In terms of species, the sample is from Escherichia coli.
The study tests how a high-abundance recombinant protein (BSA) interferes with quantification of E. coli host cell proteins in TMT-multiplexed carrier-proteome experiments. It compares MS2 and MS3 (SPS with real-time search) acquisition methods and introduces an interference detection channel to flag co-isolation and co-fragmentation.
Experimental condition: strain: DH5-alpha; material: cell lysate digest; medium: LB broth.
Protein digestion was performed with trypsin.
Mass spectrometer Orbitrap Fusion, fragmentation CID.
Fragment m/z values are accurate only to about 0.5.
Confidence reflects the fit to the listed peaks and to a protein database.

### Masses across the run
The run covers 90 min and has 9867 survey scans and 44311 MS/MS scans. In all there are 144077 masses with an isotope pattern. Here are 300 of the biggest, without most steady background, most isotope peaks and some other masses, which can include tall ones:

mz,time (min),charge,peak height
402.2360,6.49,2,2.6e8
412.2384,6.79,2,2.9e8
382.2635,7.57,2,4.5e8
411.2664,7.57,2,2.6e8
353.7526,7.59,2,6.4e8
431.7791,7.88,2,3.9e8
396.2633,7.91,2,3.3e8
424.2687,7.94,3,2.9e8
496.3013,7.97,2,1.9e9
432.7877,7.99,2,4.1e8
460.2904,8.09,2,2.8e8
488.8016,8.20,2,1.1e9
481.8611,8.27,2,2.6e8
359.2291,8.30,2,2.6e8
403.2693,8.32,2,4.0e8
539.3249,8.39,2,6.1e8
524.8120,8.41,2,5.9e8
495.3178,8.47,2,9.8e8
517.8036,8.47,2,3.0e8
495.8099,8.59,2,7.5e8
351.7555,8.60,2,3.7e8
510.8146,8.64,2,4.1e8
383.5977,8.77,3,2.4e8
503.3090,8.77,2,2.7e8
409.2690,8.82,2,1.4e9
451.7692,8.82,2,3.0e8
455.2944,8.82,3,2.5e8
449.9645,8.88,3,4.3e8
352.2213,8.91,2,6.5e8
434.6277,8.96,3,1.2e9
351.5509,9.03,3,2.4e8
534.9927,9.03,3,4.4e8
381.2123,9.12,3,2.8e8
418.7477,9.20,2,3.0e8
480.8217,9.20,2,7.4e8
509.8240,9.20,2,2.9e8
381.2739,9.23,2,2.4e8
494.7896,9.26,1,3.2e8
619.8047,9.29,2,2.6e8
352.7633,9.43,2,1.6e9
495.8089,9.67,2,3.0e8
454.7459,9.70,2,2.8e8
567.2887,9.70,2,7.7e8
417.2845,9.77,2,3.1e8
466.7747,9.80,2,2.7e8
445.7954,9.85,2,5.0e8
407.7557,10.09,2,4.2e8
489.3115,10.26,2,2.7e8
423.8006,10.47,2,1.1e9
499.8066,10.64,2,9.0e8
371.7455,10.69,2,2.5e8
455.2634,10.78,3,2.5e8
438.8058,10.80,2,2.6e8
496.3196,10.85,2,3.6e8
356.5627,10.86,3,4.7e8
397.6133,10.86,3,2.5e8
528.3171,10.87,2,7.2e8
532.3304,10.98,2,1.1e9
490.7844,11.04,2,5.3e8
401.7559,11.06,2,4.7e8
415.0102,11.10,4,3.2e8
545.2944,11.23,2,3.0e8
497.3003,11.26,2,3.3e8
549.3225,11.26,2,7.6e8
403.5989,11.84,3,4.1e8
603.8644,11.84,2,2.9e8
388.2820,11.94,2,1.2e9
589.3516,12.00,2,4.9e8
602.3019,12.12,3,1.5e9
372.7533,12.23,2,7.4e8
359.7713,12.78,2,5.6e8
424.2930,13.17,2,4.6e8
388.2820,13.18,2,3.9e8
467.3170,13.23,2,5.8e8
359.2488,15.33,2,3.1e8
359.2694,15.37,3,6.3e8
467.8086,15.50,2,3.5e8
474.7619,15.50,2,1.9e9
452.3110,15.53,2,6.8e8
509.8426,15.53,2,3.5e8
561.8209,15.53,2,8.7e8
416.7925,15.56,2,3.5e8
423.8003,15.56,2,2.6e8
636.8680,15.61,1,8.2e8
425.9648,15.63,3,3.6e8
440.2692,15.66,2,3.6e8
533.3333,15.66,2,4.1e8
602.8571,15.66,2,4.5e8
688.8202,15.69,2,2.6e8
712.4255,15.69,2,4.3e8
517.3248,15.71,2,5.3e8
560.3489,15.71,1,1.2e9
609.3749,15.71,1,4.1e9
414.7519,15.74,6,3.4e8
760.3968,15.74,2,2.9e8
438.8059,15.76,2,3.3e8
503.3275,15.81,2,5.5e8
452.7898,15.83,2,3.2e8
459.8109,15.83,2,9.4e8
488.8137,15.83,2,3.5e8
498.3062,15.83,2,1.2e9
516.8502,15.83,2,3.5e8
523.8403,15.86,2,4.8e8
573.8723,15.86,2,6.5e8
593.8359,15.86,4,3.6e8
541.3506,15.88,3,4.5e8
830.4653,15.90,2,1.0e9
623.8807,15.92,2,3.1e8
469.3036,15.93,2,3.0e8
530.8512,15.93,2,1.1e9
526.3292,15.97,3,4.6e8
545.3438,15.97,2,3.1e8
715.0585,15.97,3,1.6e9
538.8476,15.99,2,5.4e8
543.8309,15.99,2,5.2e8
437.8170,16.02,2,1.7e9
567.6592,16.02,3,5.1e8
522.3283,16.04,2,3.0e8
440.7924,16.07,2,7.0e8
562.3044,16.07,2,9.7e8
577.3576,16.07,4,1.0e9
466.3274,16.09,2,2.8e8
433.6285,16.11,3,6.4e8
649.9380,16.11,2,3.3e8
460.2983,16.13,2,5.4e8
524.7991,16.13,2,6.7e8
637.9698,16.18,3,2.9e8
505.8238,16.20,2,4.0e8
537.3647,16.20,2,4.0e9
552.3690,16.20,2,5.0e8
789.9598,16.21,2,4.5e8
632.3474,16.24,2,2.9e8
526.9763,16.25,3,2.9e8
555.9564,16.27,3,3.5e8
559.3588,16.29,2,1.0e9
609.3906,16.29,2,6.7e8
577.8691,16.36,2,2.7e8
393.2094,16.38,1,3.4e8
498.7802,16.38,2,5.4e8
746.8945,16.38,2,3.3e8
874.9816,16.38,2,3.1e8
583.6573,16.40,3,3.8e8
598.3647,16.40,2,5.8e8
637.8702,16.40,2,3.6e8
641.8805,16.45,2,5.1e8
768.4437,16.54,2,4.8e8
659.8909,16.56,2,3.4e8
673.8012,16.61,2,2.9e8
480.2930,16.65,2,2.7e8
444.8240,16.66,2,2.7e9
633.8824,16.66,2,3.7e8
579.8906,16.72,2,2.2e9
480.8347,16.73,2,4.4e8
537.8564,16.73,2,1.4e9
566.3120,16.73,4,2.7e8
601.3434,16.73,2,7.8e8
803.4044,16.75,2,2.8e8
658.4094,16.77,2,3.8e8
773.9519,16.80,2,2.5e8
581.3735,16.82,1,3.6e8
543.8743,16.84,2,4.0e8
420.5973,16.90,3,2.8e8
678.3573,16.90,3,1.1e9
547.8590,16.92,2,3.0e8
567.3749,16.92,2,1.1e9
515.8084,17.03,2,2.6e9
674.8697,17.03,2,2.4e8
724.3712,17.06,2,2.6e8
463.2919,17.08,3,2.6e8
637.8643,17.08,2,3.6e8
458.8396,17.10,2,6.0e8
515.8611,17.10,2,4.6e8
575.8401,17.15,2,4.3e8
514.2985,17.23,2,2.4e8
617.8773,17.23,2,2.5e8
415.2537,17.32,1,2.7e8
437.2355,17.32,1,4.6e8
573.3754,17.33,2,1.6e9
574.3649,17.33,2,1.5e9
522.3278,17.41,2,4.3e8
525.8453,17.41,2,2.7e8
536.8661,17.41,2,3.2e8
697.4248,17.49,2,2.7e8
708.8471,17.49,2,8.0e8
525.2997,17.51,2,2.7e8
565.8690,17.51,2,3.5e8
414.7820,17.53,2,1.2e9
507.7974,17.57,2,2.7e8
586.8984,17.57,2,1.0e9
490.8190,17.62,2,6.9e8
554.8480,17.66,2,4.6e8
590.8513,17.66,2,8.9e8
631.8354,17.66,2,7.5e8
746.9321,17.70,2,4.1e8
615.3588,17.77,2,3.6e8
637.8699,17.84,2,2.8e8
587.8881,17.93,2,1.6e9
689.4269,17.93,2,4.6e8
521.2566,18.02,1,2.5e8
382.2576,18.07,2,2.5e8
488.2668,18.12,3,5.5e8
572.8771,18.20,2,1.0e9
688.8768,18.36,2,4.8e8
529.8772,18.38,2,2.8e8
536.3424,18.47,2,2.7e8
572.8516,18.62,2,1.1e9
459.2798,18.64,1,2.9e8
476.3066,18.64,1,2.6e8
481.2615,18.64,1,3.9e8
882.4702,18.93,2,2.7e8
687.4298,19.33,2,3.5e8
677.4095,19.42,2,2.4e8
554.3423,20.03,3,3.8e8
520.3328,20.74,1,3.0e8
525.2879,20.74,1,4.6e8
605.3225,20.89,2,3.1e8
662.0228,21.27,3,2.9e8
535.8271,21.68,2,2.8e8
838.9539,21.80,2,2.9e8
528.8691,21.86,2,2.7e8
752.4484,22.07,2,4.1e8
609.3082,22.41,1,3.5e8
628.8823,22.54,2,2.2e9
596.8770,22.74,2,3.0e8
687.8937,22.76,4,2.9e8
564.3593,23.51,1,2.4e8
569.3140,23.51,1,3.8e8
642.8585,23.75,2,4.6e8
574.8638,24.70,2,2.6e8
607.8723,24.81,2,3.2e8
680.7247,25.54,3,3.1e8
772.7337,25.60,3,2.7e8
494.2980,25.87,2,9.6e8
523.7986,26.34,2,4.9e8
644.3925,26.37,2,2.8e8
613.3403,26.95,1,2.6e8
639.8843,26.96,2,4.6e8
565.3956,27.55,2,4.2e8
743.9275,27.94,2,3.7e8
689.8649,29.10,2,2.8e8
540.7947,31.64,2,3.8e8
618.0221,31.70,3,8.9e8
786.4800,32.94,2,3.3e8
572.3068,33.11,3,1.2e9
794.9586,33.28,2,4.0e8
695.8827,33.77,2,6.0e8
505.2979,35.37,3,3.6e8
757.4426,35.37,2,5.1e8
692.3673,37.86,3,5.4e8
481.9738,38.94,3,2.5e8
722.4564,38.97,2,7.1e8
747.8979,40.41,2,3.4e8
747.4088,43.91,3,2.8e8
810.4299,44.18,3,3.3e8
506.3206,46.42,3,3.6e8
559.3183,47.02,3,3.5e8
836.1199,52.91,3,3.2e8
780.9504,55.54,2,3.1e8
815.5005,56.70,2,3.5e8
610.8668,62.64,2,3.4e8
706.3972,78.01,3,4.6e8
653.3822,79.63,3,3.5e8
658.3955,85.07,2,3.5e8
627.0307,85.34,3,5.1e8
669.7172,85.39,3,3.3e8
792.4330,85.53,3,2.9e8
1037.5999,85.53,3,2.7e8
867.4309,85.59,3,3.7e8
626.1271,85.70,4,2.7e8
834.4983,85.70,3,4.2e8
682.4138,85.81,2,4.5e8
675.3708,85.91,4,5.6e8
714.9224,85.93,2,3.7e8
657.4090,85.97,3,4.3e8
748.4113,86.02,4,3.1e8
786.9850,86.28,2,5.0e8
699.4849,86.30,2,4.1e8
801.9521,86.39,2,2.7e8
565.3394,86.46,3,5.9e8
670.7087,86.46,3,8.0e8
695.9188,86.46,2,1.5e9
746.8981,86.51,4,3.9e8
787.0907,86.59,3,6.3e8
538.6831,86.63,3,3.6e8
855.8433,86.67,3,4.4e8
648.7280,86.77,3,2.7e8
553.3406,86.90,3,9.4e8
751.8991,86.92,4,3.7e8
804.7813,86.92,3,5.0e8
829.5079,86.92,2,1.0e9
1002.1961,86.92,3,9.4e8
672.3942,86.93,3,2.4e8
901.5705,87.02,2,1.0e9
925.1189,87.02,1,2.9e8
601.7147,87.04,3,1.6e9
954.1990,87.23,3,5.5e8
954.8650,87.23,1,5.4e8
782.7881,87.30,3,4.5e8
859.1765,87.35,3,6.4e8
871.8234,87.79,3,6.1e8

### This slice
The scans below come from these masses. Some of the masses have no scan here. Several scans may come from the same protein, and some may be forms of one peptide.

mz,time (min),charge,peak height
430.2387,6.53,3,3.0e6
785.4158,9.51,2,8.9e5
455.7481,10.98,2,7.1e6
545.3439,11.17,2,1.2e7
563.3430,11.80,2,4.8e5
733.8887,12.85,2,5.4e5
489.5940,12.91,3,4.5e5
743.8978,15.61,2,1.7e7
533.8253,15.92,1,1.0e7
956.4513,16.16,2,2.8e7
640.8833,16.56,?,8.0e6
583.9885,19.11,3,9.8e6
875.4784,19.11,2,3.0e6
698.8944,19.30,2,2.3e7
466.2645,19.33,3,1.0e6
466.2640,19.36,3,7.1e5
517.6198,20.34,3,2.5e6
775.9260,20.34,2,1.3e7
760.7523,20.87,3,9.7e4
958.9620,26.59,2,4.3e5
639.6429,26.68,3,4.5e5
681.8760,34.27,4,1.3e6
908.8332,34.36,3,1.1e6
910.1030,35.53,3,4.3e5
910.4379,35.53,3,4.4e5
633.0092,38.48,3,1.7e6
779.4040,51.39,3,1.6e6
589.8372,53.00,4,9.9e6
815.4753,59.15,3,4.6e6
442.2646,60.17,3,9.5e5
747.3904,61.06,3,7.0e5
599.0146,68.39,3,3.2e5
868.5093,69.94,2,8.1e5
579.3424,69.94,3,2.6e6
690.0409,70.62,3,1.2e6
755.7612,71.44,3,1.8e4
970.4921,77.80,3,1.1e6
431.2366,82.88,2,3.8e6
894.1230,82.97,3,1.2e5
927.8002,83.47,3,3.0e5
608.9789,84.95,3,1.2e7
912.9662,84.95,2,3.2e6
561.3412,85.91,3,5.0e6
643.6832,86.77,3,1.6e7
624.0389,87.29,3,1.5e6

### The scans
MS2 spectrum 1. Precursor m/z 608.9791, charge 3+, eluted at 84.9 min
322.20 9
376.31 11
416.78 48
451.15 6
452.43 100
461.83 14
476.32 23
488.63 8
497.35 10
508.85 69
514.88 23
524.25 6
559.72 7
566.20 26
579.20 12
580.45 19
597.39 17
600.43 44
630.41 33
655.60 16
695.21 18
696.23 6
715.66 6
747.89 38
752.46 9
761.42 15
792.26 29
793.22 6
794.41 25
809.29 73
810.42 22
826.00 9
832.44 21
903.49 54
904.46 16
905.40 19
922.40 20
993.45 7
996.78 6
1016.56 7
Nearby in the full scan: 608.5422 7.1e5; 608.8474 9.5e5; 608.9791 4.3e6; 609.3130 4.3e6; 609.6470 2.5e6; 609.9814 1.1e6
Best candidate: (+229.16)-FVMPGAALNEDEFR (99%)
Protein: ATP-dependent 6-phosphofructokinase isozyme 2 (pfkB, P06999)
Explained peaks: 322.20 [y2] | 451.15 [y3] | 566.20 [y4] | 695.21 [y5] | 809.29 [y6] | 922.40 [y7] | 461.83 [y7++] | 993.45 [y8] | 497.35 [y8++] | 476.32 [b2] | 761.42 [b5] | 832.44 [b6] | 416.78 [b6++] | 903.49 [b7] | 452.43 [b7++] | 1016.56 [b8] | 508.85 [b8++] | 630.41 [b10++] | 752.46 [b12++] | 826.00 [b13++] | 792.26 [y6-NH3] | 905.40 [y7-NH3] | 696.23 [y5 M+1] | 793.22 [y6-NH3 M+1] | 810.42 [y6 M+1] | 904.46 [b7 M+1]

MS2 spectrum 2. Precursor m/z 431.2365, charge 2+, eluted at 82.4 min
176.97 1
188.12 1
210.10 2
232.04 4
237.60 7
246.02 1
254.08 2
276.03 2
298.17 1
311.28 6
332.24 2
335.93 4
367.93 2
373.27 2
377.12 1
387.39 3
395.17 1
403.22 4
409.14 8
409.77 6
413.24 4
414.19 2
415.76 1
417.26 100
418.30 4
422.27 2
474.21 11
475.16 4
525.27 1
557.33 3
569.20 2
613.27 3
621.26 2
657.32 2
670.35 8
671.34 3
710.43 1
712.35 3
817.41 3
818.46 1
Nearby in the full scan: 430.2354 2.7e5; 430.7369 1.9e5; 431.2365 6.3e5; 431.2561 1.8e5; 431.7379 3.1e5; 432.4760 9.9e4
Best candidate: no confident match

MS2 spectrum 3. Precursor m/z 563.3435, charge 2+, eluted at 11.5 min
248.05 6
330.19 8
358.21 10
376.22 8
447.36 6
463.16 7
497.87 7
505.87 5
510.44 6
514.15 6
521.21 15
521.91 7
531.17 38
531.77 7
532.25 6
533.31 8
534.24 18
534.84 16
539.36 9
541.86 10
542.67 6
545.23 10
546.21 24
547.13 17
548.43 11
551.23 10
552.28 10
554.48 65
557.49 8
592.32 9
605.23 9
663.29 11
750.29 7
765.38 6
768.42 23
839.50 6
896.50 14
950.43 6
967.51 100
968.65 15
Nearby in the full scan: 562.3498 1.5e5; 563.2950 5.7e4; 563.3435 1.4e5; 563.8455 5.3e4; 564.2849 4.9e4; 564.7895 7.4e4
Best candidate: (+229.16)-GAYAASK(+229.16) (99%)
Protein: Uncharacterized oxidoreductase YciK (yciK, P31808) (or a close relative)
Explained peaks: 376.22 [y1] | 463.16 [y2] | 534.24 [y3] | 605.23 [y4] | 768.42 [y5] | 839.50 [y6] | 358.21 [b2] | 521.21 [b3] | 592.32 [b4] | 663.29 [b5] | 330.19 [a2] | 554.48 [parent-H2O++]

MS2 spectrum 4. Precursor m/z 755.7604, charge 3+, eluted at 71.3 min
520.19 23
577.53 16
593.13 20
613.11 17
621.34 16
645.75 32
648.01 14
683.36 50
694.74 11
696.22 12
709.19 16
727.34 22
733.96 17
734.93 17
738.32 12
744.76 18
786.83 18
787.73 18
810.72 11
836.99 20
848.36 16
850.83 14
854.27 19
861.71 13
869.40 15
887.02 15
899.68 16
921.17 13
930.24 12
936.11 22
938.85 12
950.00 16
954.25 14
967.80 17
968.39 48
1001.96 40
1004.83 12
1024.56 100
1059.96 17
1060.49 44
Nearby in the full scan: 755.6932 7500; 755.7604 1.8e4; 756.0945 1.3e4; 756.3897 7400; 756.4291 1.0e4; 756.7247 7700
Best candidate: none found

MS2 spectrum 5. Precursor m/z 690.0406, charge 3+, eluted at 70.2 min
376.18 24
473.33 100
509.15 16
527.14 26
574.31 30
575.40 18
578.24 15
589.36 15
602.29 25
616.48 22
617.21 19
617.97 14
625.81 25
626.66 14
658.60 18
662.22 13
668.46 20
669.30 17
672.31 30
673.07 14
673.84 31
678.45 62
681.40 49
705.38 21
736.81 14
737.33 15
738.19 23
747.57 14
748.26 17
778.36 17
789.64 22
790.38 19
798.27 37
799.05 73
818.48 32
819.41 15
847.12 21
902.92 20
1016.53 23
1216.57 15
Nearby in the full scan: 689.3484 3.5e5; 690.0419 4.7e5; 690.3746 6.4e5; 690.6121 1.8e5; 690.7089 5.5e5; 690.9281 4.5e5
Best candidate: FVTDLNQPVSVYMTPK(+229.16) (85%)
Protein: Inosine-5'-monophosphate dehydrogenase (guaB, P0ADG8)
Explained peaks: 376.18 [y1] | 473.33 [y2] | 574.31 [y3] | 705.38 [y4] | 625.81 [y9++] | 818.48 [b7] | 798.27 [b14++] | 847.12 [b15++] | 672.31 [b6-H2O] | 790.38 [a7] | 819.41 [b7 M+1]

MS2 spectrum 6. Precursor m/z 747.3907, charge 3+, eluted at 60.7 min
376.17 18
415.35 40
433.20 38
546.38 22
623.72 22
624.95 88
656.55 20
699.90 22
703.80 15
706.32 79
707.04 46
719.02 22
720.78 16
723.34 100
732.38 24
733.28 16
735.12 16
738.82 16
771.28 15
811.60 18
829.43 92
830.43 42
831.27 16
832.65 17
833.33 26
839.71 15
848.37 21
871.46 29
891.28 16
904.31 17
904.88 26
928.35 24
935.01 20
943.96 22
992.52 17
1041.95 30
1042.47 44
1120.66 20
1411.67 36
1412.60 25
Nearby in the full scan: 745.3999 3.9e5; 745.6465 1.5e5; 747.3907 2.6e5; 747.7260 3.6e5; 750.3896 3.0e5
Best candidate: (+229.16)-EAEGQ(+0.98)DFQLYPGELGK(+229.16) (45%); (+229.16)-EAEGQDFQ(+0.98)LYPGELGK(+229.16) (40%)
The fragments leave the site open.
Protein: Probable Fe(2+)-trafficking protein (yggX, P0A8P4)
Explained peaks, assuming the first: 376.17 [y1] | 433.20 [y2] | 546.38 [y3] | 732.38 [y5] | 829.43 [y6] | 992.52 [y7] | 624.95 [b9++] | 1411.67 [b10] | 706.32 [b10++] | 848.37 [b13++] | 904.88 [b14++] | 415.35 [y6++ or y2-H2O] | 830.43 [y6 M+1] | 1412.60 [b10 M+1]

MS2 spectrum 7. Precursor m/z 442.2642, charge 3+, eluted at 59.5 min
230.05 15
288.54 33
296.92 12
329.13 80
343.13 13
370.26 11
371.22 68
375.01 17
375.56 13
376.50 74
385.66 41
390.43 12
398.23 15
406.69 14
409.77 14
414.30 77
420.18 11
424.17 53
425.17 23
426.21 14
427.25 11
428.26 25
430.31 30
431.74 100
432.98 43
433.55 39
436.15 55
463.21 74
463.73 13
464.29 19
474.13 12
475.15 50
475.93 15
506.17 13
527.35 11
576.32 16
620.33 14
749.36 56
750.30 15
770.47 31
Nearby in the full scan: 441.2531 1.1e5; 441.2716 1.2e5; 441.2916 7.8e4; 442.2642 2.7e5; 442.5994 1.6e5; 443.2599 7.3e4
Best candidate: (+229.16)-IYNEISK(+229.16) (90%)
Protein: Probable Fe(2+)-trafficking protein (yggX, P0A8P4)
Explained peaks: 463.21 [y2] | 576.32 [y3] | 343.13 [b1] | 506.17 [b2] | 620.33 [b3] | 749.36 [b4] | 375.56 [b4++] | 431.74 [b5++] | 475.15 [b6++] | 750.30 [b4 M+1]

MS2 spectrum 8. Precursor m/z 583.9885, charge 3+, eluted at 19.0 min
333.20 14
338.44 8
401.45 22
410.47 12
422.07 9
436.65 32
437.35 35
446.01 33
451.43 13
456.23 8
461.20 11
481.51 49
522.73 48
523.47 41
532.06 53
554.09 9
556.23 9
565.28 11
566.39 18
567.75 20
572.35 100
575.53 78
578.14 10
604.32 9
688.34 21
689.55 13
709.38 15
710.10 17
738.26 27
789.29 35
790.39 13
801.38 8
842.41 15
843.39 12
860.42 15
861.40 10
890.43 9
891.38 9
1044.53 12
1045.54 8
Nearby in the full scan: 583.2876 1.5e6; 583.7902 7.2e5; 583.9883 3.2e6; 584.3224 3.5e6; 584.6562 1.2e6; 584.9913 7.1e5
Best candidate: (+229.16)-FGVAAGSAATLNQGTR (90%)
Protein: ATP-dependent 6-phosphofructokinase isozyme 2 (pfkB, P06999)
Explained peaks: 333.20 [y3] | 461.20 [y4] | 688.34 [y6] | 789.29 [y7] | 860.42 [y8] | 604.32 [b4] | 890.43 [b8] | 446.01 [b8++] | 481.51 [b9++] | 532.06 [b10++] | 709.38 [b13++] | 842.41 [y8-H2O] | 801.38 [b7-H2O] | 436.65 [b8-H2O++] | 1044.53 [b10-H2O] | 522.73 [b10-H2O++] | 578.14 [parent-H2O+++] | 790.39 [y7 M+1] | 861.40 [y8 M+1] | 1045.54 [b10-H2O M+1]

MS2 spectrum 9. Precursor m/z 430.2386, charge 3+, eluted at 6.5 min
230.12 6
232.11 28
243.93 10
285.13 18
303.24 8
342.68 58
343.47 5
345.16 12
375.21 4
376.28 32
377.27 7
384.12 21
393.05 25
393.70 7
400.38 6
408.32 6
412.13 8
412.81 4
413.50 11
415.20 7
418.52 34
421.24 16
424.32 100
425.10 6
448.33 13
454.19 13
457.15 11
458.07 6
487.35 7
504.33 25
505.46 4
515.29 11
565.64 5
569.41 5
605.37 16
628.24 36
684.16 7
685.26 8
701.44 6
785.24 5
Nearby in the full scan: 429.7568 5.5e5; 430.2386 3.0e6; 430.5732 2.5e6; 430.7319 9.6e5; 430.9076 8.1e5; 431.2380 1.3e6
Best candidate: (+229.16)-SHDDTQK(+229.16) (95%)
Protein: ATP-dependent 6-phosphofructokinase isozyme 2 (pfkB, P06999)
Explained peaks: 376.28 [y1] | 504.33 [y2] | 605.37 [y3] | 303.24 [y3++] | 418.52 [y5++] | 454.19 [b2] | 569.41 [b3] | 285.13 [b3++] | 684.16 [b4] | 342.68 [b4++] | 785.24 [b5] | 393.05 [b5++] | 457.15 [b6++] | 384.12 [b5-H2O++] | 448.33 [b6-H2O++] | 424.32 [parent-H2O+++] | 377.27 [y1 M+1] | 505.46 [y2 M+1]

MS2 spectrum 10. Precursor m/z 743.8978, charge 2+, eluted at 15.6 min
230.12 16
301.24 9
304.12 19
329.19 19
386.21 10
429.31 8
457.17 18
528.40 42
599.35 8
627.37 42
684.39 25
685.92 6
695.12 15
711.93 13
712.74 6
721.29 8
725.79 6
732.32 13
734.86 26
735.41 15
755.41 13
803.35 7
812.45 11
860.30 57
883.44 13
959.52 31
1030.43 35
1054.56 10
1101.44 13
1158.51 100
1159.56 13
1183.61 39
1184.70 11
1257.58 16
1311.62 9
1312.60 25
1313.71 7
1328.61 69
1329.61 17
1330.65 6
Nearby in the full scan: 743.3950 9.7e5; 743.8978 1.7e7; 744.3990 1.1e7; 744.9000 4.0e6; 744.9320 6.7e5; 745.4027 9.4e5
Best candidate: (+229.16)-VGAAVGAGAGNEER (99%)
Protein: Inosine-5'-monophosphate dehydrogenase (guaB, P0ADG8)
Explained peaks: 304.12 [y2] | 732.32 [y7] | 803.35 [y8] | 860.30 [y9] | 959.52 [y10] | 1030.43 [y11] | 1101.44 [y12] | 1158.51 [y13] | 329.19 [b1] | 386.21 [b2] | 457.17 [b3] | 528.40 [b4] | 627.37 [b5] | 684.39 [b6] | 755.41 [b7] | 812.45 [b8] | 883.44 [b9] | 1054.56 [b11] | 1183.61 [b12] | 1312.60 [b13] | 301.24 [a1] | 429.31 [a3] | 599.35 [a5] | 734.86 [parent-H2O++] | 1159.56 [y13 M+1] | 1184.70 [b12 M+1] | 1313.71 [b13 M+1]

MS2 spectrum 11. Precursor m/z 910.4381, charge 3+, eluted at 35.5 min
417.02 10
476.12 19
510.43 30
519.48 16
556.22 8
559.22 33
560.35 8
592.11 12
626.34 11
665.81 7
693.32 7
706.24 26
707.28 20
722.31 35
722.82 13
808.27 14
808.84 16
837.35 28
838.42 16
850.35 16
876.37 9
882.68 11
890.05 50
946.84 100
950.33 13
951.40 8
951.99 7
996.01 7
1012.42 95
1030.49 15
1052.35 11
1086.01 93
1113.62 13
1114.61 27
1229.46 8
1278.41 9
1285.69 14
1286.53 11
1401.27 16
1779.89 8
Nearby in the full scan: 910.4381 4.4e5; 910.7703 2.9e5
Best candidate: (+229.16)-GTPAHSAVSYQ(+0.98)DGDYLMFGPETR (85%)
Protein: tRNA (cytidine(34)-2'-O)-methyltransferase (trmL, P0AGJ7)
Explained peaks: 559.22 [y5] | 706.24 [y6] | 837.35 [y7] | 1113.62 [y9] | 1285.69 [y11] | 556.22 [b4] | 693.32 [b5] | 519.48 [b9++] | 665.81 [b11++] | 722.82 [b12++] | 808.84 [b14++] | 946.84 [b16++] | 1012.42 [b17++] | 1086.01 [b18++] | 1114.61 [b19++] | 1278.41 [b22++] | 510.43 [b9-H2O++] | 476.12 [b8++ or y8++] | 890.05 [y15++ or b15++] | 950.33 [y8 or b8] | 560.35 [y5 M+1] | 838.42 [y7 M+1] | 1286.53 [y11 M+1]

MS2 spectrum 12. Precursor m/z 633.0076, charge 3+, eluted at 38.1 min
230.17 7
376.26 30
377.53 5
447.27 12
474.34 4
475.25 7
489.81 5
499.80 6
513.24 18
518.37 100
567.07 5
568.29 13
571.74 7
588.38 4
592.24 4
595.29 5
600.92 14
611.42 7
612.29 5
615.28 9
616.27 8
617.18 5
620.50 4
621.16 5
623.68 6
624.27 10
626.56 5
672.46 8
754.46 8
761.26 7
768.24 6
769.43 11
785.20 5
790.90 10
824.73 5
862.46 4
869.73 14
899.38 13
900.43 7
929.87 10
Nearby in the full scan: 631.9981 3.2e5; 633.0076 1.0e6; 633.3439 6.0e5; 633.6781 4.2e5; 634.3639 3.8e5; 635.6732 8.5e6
Best candidate: (+229.16)-YDYNNPFGALHK(+229.16) (99%)
Protein: Hydrogenase-2 operon protein HybA (hybA, P0AAJ9)
Explained peaks: 376.26 [y1] | 513.24 [y2] | 626.56 [y3] | 754.46 [y5] | 499.80 [y7++] | 785.20 [b4] | 899.38 [b5] | 600.92 [b8++] | 761.26 [b11++] | 768.24 [b4-NH3] | 489.81 [b6-H2O++] | 900.43 [b5 M+1]

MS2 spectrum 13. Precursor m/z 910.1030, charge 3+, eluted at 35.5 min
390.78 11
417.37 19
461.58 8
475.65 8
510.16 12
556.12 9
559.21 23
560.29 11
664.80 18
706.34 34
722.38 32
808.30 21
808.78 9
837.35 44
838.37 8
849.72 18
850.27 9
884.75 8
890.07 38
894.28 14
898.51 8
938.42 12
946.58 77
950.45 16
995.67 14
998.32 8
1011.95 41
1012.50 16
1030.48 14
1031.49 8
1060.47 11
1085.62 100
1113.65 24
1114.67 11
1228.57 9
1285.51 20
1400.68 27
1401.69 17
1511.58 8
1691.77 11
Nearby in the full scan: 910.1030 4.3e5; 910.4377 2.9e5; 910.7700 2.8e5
Compared with scan 11, this peptide measures about 1.01 Da lighter. The peaks in common include scan 11's b12++, b16++, b17++, b18++, y5, y6, y7 and y11.
Best candidate: (+229.16)-GTPAHSAVSYQDGDYLMFGPETR (99%)
Protein: tRNA (cytidine(34)-2'-O)-methyltransferase (trmL, P0AGJ7)
Explained peaks: 559.21 [y5] | 706.34 [y6] | 837.35 [y7] | 1228.57 [y10] | 1285.51 [y11] | 1400.68 [y12] | 1691.77 [y14] | 556.12 [b4] | 390.78 [b6++] | 664.80 [b11++] | 722.38 [b12++] | 808.30 [b14++] | 946.58 [b16++] | 1011.95 [b17++] | 1085.62 [b18++] | 1511.58 [y13-NH3] | 417.37 [b7-H2O++] | 890.07 [y15++ or b15++] | 950.45 [y8 or b8] | 1113.65 [y9 or y20-H2O++] | 560.29 [y5 M+1] | 838.37 [y7 M+1] | 1401.69 [y12 M+1]

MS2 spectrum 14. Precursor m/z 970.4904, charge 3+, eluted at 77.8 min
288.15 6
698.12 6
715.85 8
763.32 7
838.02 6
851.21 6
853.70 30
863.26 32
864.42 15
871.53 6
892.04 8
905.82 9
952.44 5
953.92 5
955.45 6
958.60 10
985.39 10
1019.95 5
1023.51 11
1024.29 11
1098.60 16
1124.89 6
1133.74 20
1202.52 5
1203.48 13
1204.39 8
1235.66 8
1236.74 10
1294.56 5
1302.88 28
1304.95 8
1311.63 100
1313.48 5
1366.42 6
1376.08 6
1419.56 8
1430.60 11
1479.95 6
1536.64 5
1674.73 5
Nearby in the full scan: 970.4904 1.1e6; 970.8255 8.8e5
Best candidate: (+229.16)-ASEN(+0.98)MTPQDYIGHHLNNLQLDLR (55%); (+229.16)-ASENMTPQDYIGHHLN(+0.98)NLQLDLR (10%)
The fragments leave the site open.
Protein: ATP synthase subunit a (atpB, P0AB99), if the peptide is right
Explained peaks, assuming the first: 288.15 [y2] | 871.53 [y7] | 985.39 [y8] | 1098.60 [y9] | 1235.66 [y10] | 715.85 [y12++] | 853.70 [y14++] | 1023.51 [y17++] | 1304.95 [y22++] | 763.32 [b5] | 1674.73 [b13] | 838.02 [b13++] | 1019.95 [b16++] | 1133.74 [b18++] | 1311.63 [b21++] | 953.92 [b15-H2O++] | 1302.88 [b21-H2O++]

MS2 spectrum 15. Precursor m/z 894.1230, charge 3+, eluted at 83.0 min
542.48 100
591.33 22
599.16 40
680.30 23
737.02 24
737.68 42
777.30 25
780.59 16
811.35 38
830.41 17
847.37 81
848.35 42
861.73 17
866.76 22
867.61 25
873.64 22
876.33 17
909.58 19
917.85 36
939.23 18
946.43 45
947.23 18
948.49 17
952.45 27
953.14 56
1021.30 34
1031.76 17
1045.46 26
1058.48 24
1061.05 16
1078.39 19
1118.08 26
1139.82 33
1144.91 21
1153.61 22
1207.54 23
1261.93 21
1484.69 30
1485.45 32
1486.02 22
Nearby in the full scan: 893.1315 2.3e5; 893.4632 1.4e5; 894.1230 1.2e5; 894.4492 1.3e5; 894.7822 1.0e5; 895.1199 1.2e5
Best candidate: (+229.16)-AIC(+57.02)GTDVHIYNWDEWSQK(+229.16) (99%)
Protein: L-threonine 3-dehydrogenase (tdh, Q8XEJ1)
Explained peaks: 591.33 [y3] | 777.30 [y4] | 1021.30 [y6] | 1207.54 [y7] | 1484.69 [y9] | 917.85 [y12++] | 847.37 [b6] | 946.43 [b7] | 542.48 [b8++] | 599.16 [b9++] | 680.30 [b10++] | 737.68 [b11++] | 830.41 [b12++] | 952.45 [b14++] | 848.35 [b6 M+1]

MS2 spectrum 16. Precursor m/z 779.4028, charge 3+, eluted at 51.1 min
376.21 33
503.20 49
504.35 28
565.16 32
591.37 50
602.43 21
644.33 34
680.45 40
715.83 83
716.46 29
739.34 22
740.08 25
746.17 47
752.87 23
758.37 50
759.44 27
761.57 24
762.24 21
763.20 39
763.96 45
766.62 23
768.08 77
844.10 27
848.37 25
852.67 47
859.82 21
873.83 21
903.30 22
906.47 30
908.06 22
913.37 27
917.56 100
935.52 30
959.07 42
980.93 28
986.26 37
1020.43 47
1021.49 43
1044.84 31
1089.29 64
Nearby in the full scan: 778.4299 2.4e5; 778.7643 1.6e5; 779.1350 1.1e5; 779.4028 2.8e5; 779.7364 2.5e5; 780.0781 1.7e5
Relative to scan 15, this peptide measures about 344.16 Da lighter. The peaks in common include that scan's y3, y6 and y12++. Moved by the same mass, divided by the ion's charge: scan 15's b6 to 503.20 (b3 here), b7 to 602.43 (b4 here), b11++ to 565.16 (b8++ here).
Best candidate: (+229.16)-GTDVHIYNWDEWSQK(+229.16) (99%)
Protein: L-threonine 3-dehydrogenase (tdh, Q8XEJ1)
Explained peaks: 376.21 [y1] | 504.35 [y2] | 591.37 [y3] | 906.47 [y5] | 1021.49 [y6] | 917.56 [y12++] | 503.20 [b3] | 602.43 [b4] | 739.34 [b5] | 565.16 [b8++] | 715.83 [b10++] | 873.83 [b12++] | 980.93 [b14++] | 908.06 [b13-H2O++]

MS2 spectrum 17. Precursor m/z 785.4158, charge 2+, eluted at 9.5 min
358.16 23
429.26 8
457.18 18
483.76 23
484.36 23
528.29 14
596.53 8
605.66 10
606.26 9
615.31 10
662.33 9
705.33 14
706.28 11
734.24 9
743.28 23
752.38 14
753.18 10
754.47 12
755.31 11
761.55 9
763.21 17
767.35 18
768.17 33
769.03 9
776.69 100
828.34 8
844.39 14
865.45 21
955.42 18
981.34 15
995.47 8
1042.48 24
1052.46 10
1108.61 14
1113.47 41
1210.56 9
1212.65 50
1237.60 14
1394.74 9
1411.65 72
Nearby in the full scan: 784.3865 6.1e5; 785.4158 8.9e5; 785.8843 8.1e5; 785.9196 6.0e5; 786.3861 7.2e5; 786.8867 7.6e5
Best candidate: (+229.16)-QVASHINEETGR (99%)
Protein: Uncharacterized oxidoreductase YciK (yciK, P31808)
Explained peaks: 705.33 [y6] | 955.42 [y8] | 1042.48 [y9] | 1113.47 [y10] | 1212.65 [y11] | 358.16 [b1] | 457.18 [b2] | 528.29 [b3] | 615.31 [b4] | 752.38 [b5] | 865.45 [b6] | 1108.61 [b8] | 1237.60 [b9] | 429.26 [a2] | 776.69 [parent-H2O++]

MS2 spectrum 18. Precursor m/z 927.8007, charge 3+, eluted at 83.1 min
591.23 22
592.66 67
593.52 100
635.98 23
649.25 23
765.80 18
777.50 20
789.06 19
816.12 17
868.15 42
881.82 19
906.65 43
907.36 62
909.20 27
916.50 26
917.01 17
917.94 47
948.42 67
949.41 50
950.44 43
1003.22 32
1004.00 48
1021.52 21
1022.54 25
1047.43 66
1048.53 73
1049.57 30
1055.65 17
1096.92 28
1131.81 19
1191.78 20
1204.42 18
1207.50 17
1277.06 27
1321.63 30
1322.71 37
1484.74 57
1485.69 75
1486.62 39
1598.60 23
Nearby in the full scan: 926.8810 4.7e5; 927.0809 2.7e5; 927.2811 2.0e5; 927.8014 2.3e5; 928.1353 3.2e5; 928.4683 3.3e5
Relative to scan 15, the neutral mass is about 101.03 Da heavier. The peaks in common include that scan's y3, y4, y6, y7, y9 and y12++. Shifted by that mass, divided by the ion's charge: that scan's b6 to 948.42 (b7 here), b7 to 1047.43 (b8 here), b8++ to 592.66 (b9++ here), b9++ to 649.25 (b10++ here), b14++ to 1003.22 (b15++ here).
Best candidate: (+229.16)-TAIC(+57.02)GTDVHIYNWDEWSQK(+229.16) (99%)
Protein: L-threonine 3-dehydrogenase (tdh, Q8XEJ1)
Explained peaks: 591.23 [y3] | 777.50 [y4] | 906.65 [y5] | 1021.52 [y6] | 1207.50 [y7] | 1321.63 [y8] | 1484.74 [y9] | 868.15 [y11++] | 917.94 [y12++] | 948.42 [b7] | 1047.43 [b8] | 592.66 [b9++] | 649.25 [b10++] | 1003.22 [b15++] | 949.41 [b7 M+1]

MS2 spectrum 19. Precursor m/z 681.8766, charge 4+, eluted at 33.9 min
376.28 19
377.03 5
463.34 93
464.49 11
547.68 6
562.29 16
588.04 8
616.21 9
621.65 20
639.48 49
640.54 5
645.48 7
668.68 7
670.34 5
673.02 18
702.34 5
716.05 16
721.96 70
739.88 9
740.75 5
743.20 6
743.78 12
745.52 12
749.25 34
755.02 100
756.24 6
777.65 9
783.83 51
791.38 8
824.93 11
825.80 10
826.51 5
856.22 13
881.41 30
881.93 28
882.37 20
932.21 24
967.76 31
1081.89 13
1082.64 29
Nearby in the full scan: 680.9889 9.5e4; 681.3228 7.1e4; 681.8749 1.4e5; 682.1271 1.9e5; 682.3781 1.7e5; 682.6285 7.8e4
Best candidate: (+229.16)-VVYRPDINQGNYLTANDVSK(+229.16) (90%)
Protein: Outer membrane protein assembly factor BamE (bamE, P0A937)
Explained peaks: 376.28 [y1] | 463.34 [y2] | 562.29 [y3] | 791.38 [y5] | 743.78 [b11++] | 824.93 [b12++] | 881.41 [b13++] | 967.76 [b15++] | 1081.89 [b17++] | 826.51 [b5-H2O] | 932.21 [b14++ or y15-H2O++] | 464.49 [y2 M+1]

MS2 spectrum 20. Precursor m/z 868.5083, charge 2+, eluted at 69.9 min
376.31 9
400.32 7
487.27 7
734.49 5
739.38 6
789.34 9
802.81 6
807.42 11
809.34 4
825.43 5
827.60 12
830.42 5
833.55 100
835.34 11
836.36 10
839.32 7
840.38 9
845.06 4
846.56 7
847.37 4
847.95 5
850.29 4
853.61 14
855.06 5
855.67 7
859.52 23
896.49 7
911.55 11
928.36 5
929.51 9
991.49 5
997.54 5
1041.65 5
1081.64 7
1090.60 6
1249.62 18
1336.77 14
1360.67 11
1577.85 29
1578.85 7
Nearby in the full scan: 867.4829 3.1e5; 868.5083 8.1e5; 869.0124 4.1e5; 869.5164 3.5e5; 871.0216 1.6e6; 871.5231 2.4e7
Best candidate: (+229.16)-GISPAGLATSFEK(+229.16) (99%)
Protein: Metalloprotease LoiP (loiP, P25894)
Explained peaks: 376.31 [y1] | 739.38 [y4] | 840.38 [y5] | 911.55 [y6] | 1081.64 [y8] | 1249.62 [y10] | 1336.77 [y11] | 400.32 [b2] | 825.43 [b7] | 896.49 [b8] | 997.54 [b9] | 1360.67 [b12] | 807.42 [b7-H2O] | 859.52 [parent-H2O++]

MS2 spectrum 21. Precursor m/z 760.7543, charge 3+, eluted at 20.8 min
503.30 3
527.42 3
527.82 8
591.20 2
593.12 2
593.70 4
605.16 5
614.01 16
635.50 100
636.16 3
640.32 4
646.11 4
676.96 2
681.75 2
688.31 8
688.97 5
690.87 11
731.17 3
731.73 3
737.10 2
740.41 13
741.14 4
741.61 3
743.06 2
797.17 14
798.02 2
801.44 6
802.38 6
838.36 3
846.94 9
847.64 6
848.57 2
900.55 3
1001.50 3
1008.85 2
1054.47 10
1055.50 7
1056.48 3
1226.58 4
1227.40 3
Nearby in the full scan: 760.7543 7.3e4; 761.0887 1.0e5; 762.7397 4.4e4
Best candidate: (+229.16)-HESGVVTDPQTVLPTTTLR (90%)
Protein: Inosine-5'-monophosphate dehydrogenase (guaB, P0ADG8)
Explained peaks: 688.31 [y6] | 801.44 [y7] | 900.55 [y8] | 1001.50 [y9] | 1226.58 [y11] | 614.01 [y11++] | 838.36 [b6] | 1054.47 [b8] | 527.82 [b8++] | 690.87 [b11++] | 740.41 [b12++] | 797.17 [b13++] | 1055.50 [b8 M+1] | 1227.40 [y11 M+1]

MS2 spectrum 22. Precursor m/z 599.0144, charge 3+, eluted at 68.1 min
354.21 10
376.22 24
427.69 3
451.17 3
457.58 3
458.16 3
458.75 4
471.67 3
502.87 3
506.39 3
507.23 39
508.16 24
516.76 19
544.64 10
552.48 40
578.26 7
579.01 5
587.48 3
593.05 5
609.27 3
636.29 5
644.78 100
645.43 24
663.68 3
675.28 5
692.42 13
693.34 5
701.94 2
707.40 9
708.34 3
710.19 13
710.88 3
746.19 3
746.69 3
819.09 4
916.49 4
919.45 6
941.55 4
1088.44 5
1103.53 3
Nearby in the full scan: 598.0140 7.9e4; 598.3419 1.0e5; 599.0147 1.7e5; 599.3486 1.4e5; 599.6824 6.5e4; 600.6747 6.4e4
Best candidate: (+229.16)-IYSPTQLANAMK(+229.16) (99%)
Protein: Antitoxin HipB (hipB, P23873)
Explained peaks: 376.22 [y1] | 507.23 [y2] | 578.26 [y3] | 692.42 [y4] | 502.87 [y7++] | 645.43 [y10++] | 506.39 [b2] | 919.45 [b6] | 516.76 [b7++] | 1103.53 [b8] | 552.48 [b8++] | 609.27 [b9++] | 644.78 [b10++] | 710.19 [b11++] | 675.28 [y4-NH3] | 451.17 [b6-H2O++] | 544.64 [y8-H2O++ or y8-NH3++] | 693.34 [y4 M+1]

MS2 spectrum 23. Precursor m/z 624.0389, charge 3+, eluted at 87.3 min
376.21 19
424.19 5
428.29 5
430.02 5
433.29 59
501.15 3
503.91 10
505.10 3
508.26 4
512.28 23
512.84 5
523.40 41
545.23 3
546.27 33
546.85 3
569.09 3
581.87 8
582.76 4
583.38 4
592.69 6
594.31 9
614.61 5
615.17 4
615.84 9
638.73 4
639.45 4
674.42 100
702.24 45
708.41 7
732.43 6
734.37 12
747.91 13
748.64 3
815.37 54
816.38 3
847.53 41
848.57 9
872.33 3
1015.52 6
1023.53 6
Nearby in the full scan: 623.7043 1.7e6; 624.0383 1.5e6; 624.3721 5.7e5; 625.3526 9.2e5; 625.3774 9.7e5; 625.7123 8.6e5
Best candidate: (+229.16)-EYLVIPAFNAFK(+229.16) (99%)
Protein: L-threonine 3-dehydrogenase (tdh, Q8XEJ1)
Explained peaks: 376.21 [y1] | 523.40 [y2] | 594.31 [y3] | 708.41 [y4] | 428.29 [y5++] | 1023.53 [y7] | 512.28 [y7++] | 734.37 [b4] | 847.53 [b5] | 1015.52 [b7] | 508.26 [b7++] | 581.87 [b8++] | 638.73 [b9++] | 674.42 [b10++] | 747.91 [b11++] | 503.91 [y7-NH3++] | 848.57 [b5 M+1]

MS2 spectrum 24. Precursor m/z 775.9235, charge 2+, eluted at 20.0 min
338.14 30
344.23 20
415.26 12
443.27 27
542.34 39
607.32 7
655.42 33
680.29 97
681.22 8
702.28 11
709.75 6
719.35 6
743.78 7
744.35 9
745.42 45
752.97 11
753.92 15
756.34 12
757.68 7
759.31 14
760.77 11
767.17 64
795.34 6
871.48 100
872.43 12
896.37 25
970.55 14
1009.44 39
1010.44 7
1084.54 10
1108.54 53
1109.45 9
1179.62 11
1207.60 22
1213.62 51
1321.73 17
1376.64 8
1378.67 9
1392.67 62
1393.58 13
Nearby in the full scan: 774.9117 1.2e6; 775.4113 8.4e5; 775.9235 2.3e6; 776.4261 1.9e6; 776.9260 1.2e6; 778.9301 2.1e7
Best candidate: (+229.16)-NVVITDVNEYR (99%)
Protein: L-threonine 3-dehydrogenase (tdh, Q8XEJ1)
Explained peaks: 338.14 [y2] | 680.29 [y5] | 795.34 [y6] | 896.37 [y7] | 1009.44 [y8] | 1108.54 [y9] | 1207.60 [y10] | 344.23 [b1] | 443.27 [b2] | 542.34 [b3] | 655.42 [b4] | 756.34 [b5] | 871.48 [b6] | 970.55 [b7] | 1084.54 [b8] | 1213.62 [b9] | 1376.64 [b10] | 415.26 [a2] | 767.17 [parent-H2O++] | 681.22 [y5 M+1] | 872.43 [b6 M+1] | 1010.44 [y8 M+1] | 1109.45 [y9 M+1]

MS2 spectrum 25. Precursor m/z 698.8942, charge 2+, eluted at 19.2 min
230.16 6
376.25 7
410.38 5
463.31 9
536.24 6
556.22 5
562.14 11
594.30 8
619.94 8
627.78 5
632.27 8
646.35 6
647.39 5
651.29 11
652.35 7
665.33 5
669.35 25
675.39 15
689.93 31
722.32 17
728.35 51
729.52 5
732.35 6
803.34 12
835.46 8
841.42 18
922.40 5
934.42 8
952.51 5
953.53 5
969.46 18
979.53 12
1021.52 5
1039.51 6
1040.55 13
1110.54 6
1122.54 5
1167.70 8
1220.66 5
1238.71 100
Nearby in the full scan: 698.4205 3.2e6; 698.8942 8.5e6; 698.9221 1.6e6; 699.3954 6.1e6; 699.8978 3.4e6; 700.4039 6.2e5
Best candidate: (+229.16)-GMGSLGAMSK(+229.16) (99%)
Protein: Inosine-5'-monophosphate dehydrogenase (guaB, P0ADG8)
Explained peaks: 376.25 [y1] | 463.31 [y2] | 594.30 [y3] | 665.33 [y4] | 722.32 [y5] | 835.46 [y6] | 922.40 [y7] | 979.53 [y8] | 1110.54 [y9] | 562.14 [b4] | 675.39 [b5] | 732.35 [b6] | 803.34 [b7] | 934.42 [b8] | 1021.52 [b9] | 689.93 [parent-H2O++]

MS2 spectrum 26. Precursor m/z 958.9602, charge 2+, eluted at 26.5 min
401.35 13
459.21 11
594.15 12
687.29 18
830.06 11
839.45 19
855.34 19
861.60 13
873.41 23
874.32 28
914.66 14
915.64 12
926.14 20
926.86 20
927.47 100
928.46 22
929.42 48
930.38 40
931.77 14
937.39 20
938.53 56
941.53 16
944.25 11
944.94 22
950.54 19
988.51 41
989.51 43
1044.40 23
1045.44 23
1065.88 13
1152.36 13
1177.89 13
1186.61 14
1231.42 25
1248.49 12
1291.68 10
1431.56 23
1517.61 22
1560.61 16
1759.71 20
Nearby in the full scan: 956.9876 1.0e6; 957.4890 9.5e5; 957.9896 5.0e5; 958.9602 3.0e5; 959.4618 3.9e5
Best candidate: (+229.16)-QEAEADDYSYDLLR (90%)
Protein: Metalloprotease LoiP (loiP, P25894)
Explained peaks: 401.35 [y3] | 929.42 [y7] | 1044.40 [y8] | 687.29 [b4] | 873.41 [b6] | 988.51 [b7] | 855.34 [b6-H2O] | 459.21 [a2]

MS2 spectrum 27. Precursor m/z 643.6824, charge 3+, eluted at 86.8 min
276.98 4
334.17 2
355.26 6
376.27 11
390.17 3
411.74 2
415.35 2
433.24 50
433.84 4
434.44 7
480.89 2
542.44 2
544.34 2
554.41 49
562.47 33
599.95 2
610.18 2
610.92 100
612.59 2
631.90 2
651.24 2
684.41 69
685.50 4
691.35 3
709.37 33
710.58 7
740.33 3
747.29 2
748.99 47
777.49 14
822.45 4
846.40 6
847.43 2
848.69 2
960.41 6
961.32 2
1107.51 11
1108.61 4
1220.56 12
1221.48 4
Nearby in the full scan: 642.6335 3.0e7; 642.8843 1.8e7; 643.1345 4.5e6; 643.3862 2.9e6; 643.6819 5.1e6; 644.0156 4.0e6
Best candidate: (+229.16)-EQEMVNFLFEGK(+229.16) (99%)
Protein: Probable Fe(2+)-trafficking protein (yggX, P0A8P4)
Explained peaks: 376.27 [y1] | 433.24 [y2] | 562.47 [y3] | 709.37 [y4] | 355.26 [y4++] | 822.45 [y5] | 747.29 [b4] | 846.40 [b5] | 960.41 [b6] | 480.89 [b6++] | 1107.51 [b7] | 554.41 [b7++] | 1220.56 [b8] | 610.92 [b8++] | 684.41 [b9++] | 748.99 [b10++] | 777.49 [b11++] | 544.34 [y3-H2O] | 691.35 [y4-H2O] | 847.43 [b5 M+1] | 961.32 [b6 M+1] | 1108.61 [b7 M+1] | 1221.48 [b8 M+1]

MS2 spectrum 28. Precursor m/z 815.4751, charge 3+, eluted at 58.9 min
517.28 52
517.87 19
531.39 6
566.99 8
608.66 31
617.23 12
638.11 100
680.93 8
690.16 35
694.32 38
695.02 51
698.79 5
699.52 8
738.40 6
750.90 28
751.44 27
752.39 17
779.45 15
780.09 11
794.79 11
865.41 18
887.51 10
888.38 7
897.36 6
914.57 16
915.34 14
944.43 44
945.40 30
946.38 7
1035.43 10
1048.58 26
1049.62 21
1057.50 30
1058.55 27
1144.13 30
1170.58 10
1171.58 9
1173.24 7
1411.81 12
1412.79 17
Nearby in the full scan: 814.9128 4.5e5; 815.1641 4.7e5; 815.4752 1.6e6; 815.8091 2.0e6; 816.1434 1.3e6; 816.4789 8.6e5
Best candidate: (+229.16)-AK(+229.16)YPDLQIIGGNVATAAGAR (90%)
Protein: Inosine-5'-monophosphate dehydrogenase (guaB, P0ADG8)
Explained peaks: 617.23 [y7] | 887.51 [y10] | 944.43 [y11] | 1057.50 [y12] | 1170.58 [y13] | 1411.81 [y15] | 517.28 [b5++] | 638.11 [b7++] | 694.32 [b8++] | 750.90 [b9++] | 779.45 [b10++] | 865.41 [b12++] | 914.57 [b13++] | 888.38 [y10 M+1] | 945.40 [y11 M+1]

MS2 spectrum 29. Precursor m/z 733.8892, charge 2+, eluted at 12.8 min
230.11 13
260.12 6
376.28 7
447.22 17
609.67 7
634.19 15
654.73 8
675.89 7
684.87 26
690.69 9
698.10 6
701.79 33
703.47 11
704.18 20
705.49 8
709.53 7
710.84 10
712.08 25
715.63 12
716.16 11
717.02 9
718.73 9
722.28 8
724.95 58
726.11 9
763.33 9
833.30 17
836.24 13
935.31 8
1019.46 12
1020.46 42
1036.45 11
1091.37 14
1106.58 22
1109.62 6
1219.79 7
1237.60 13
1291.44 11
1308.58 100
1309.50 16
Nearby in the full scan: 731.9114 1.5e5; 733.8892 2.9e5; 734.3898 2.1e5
Best candidate: (+229.16)-MGSEEQEAK(+229.16) (98%)
Protein: Hydroxycarboxylate dehydrogenase B (hcxB, P58409)
Explained peaks: 376.28 [y1] | 447.22 [y2] | 704.18 [y4] | 833.30 [y5] | 1106.58 [y8] | 634.19 [b4] | 763.33 [b5] | 1020.46 [b7] | 1091.37 [b8] | 724.95 [parent-H2O++]

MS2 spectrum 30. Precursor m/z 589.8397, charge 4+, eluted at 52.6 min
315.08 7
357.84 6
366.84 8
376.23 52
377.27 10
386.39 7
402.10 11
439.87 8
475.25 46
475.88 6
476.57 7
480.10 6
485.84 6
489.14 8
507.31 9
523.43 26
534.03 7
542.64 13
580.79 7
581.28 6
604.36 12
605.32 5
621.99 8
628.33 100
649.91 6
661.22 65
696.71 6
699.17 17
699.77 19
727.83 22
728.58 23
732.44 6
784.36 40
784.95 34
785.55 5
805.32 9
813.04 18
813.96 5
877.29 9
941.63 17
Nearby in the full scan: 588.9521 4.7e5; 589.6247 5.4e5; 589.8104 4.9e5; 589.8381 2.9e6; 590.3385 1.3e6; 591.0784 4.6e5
Best candidate: (+229.16)-VVGHEYVGEVVGIGQEVK(+229.16) (99%)
Protein: L-threonine 3-dehydrogenase (tdh, Q8XEJ1)
Explained peaks: 376.23 [y1] | 475.25 [y2] | 604.36 [y3] | 732.44 [y4] | 366.84 [y4++] | 507.31 [b7++] | 649.91 [b10++] | 699.77 [b11++] | 727.83 [b12++] | 784.36 [b13++] | 813.04 [b14++] | 877.29 [b15++] | 941.63 [b16++] | 377.27 [y1 M+1] | 605.32 [y3 M+1]

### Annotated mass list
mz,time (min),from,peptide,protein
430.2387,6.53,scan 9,(+229.16)-SHDDTQK(+229.16),pfkB
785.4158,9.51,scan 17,(+229.16)-QVASHINEETGR,yciK
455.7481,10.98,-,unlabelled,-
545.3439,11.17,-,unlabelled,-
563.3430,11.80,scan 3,(+229.16)-GAYAASK(+229.16),yciK (or a close relative)
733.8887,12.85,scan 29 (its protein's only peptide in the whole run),(+229.16)-MGSEEQEAK(+229.16),hcxB (rests on one peptide)
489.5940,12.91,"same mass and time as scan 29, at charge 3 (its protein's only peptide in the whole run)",(+229.16)-MGSEEQEAK(+229.16),hcxB (rests on one peptide)
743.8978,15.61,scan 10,(+229.16)-VGAAVGAGAGNEER,guaB
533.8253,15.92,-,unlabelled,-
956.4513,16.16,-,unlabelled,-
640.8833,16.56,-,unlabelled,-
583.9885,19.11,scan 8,(+229.16)-FGVAAGSAATLNQGTR,pfkB
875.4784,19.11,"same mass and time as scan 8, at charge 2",(+229.16)-FGVAAGSAATLNQGTR,pfkB
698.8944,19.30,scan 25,(+229.16)-GMGSLGAMSK(+229.16),guaB
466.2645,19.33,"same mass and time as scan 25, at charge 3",(+229.16)-GMGSLGAMSK(+229.16),guaB
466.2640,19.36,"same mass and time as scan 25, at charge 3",(+229.16)-GMGSLGAMSK(+229.16),guaB
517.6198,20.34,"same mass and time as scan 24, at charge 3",(+229.16)-NVVITDVNEYR,tdh
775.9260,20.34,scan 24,(+229.16)-NVVITDVNEYR,tdh
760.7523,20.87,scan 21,(+229.16)-HESGVVTDPQTVLPTTTLR,guaB
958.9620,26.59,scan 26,(+229.16)-QEAEADDYSYDLLR,loiP
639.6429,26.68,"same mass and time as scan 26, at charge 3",(+229.16)-QEAEADDYSYDLLR,loiP
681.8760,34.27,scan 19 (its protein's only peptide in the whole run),(+229.16)-VVYRPDINQGNYLTANDVSK(+229.16),bamE (rests on one peptide)
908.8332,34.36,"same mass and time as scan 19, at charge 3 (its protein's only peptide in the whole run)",(+229.16)-VVYRPDINQGNYLTANDVSK(+229.16),bamE (rests on one peptide)
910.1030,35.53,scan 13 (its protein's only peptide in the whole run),(+229.16)-GTPAHSAVSYQDGDYLMFGPETR,trmL (rests on one peptide)
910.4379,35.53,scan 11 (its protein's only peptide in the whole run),(+229.16)-GTPAHSAVSYQ(+0.98)DGDYLMFGPETR,trmL (rests on one peptide)
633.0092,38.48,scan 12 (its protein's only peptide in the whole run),(+229.16)-YDYNNPFGALHK(+229.16),hybA (rests on one peptide)
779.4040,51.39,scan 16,(+229.16)-GTDVHIYNWDEWSQK(+229.16),tdh
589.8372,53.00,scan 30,(+229.16)-VVGHEYVGEVVGIGQEVK(+229.16),tdh
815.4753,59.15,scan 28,(+229.16)-AK(+229.16)YPDLQIIGGNVATAAGAR,guaB
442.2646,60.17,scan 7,(+229.16)-IYNEISK(+229.16),yggX
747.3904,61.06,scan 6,(+229.16)-EAEGQ(+0.98)DFQLYPGELGK(+229.16) (site uncertain),yggX
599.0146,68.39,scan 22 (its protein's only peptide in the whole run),(+229.16)-IYSPTQLANAMK(+229.16),hipB (rests on one peptide)
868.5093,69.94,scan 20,(+229.16)-GISPAGLATSFEK(+229.16),loiP
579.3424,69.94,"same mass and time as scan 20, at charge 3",(+229.16)-GISPAGLATSFEK(+229.16),loiP
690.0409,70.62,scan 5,FVTDLNQPVSVYMTPK(+229.16),guaB
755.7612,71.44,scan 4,unlabelled,-
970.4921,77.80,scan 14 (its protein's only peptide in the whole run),(+229.16)-ASEN(+0.98)MTPQDYIGHHLNNLQLDLR (uncertain),"atpB, if the peptide is right (rests on one peptide)"
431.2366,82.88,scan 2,unlabelled,-
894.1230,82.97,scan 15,(+229.16)-AIC(+57.02)GTDVHIYNWDEWSQK(+229.16),tdh
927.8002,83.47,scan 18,(+229.16)-TAIC(+57.02)GTDVHIYNWDEWSQK(+229.16),tdh
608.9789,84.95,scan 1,(+229.16)-FVMPGAALNEDEFR,pfkB
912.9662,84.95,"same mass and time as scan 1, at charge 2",(+229.16)-FVMPGAALNEDEFR,pfkB
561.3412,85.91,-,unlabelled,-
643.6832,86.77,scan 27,(+229.16)-EQEMVNFLFEGK(+229.16),yggX
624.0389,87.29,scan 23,(+229.16)-EYLVIPAFNAFK(+229.16),tdh

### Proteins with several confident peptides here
- Scans 1, 8 and 9: 3 peptides of ATP-dependent 6-phosphofructokinase isozyme 2 (pfkB, P06999). These scans cover residues 106-119, 278-293 and 296-302 of its 309 residues.
- Scans 3 and 17: 2 peptides of Uncharacterized oxidoreductase YciK (yciK, P31808). These scans cover residues 51-62 and 163-169 of its 252 residues. 1 of the peptides could also come from a close relative.
- Scans 5, 10, 21, 25 and 28: 5 peptides of Inosine-5'-monophosphate dehydrogenase (guaB, P0ADG8). These scans cover residues 89-107, 141-156, 220-233, 266-285 and 387-396 of its 488 residues.
- Scans 6, 7 and 27: 3 peptides of Probable Fe(2+)-trafficking protein (yggX, P0A8P4). These scans cover residues 13-28, 30-36 and 67-78 of its 91 residues.
- Scans 15, 16, 18, 23, 24 and 30: 6 peptides of L-threonine 3-dehydrogenase (tdh, Q8XEJ1). These scans cover residues 35-53, 60-77, 123-134 and 190-200 of its 341 residues.
- Scans 20 and 26: 2 peptides of Metalloprotease LoiP (loiP, P25894). These scans cover residues 188-201 and 204-216 of its 252 residues.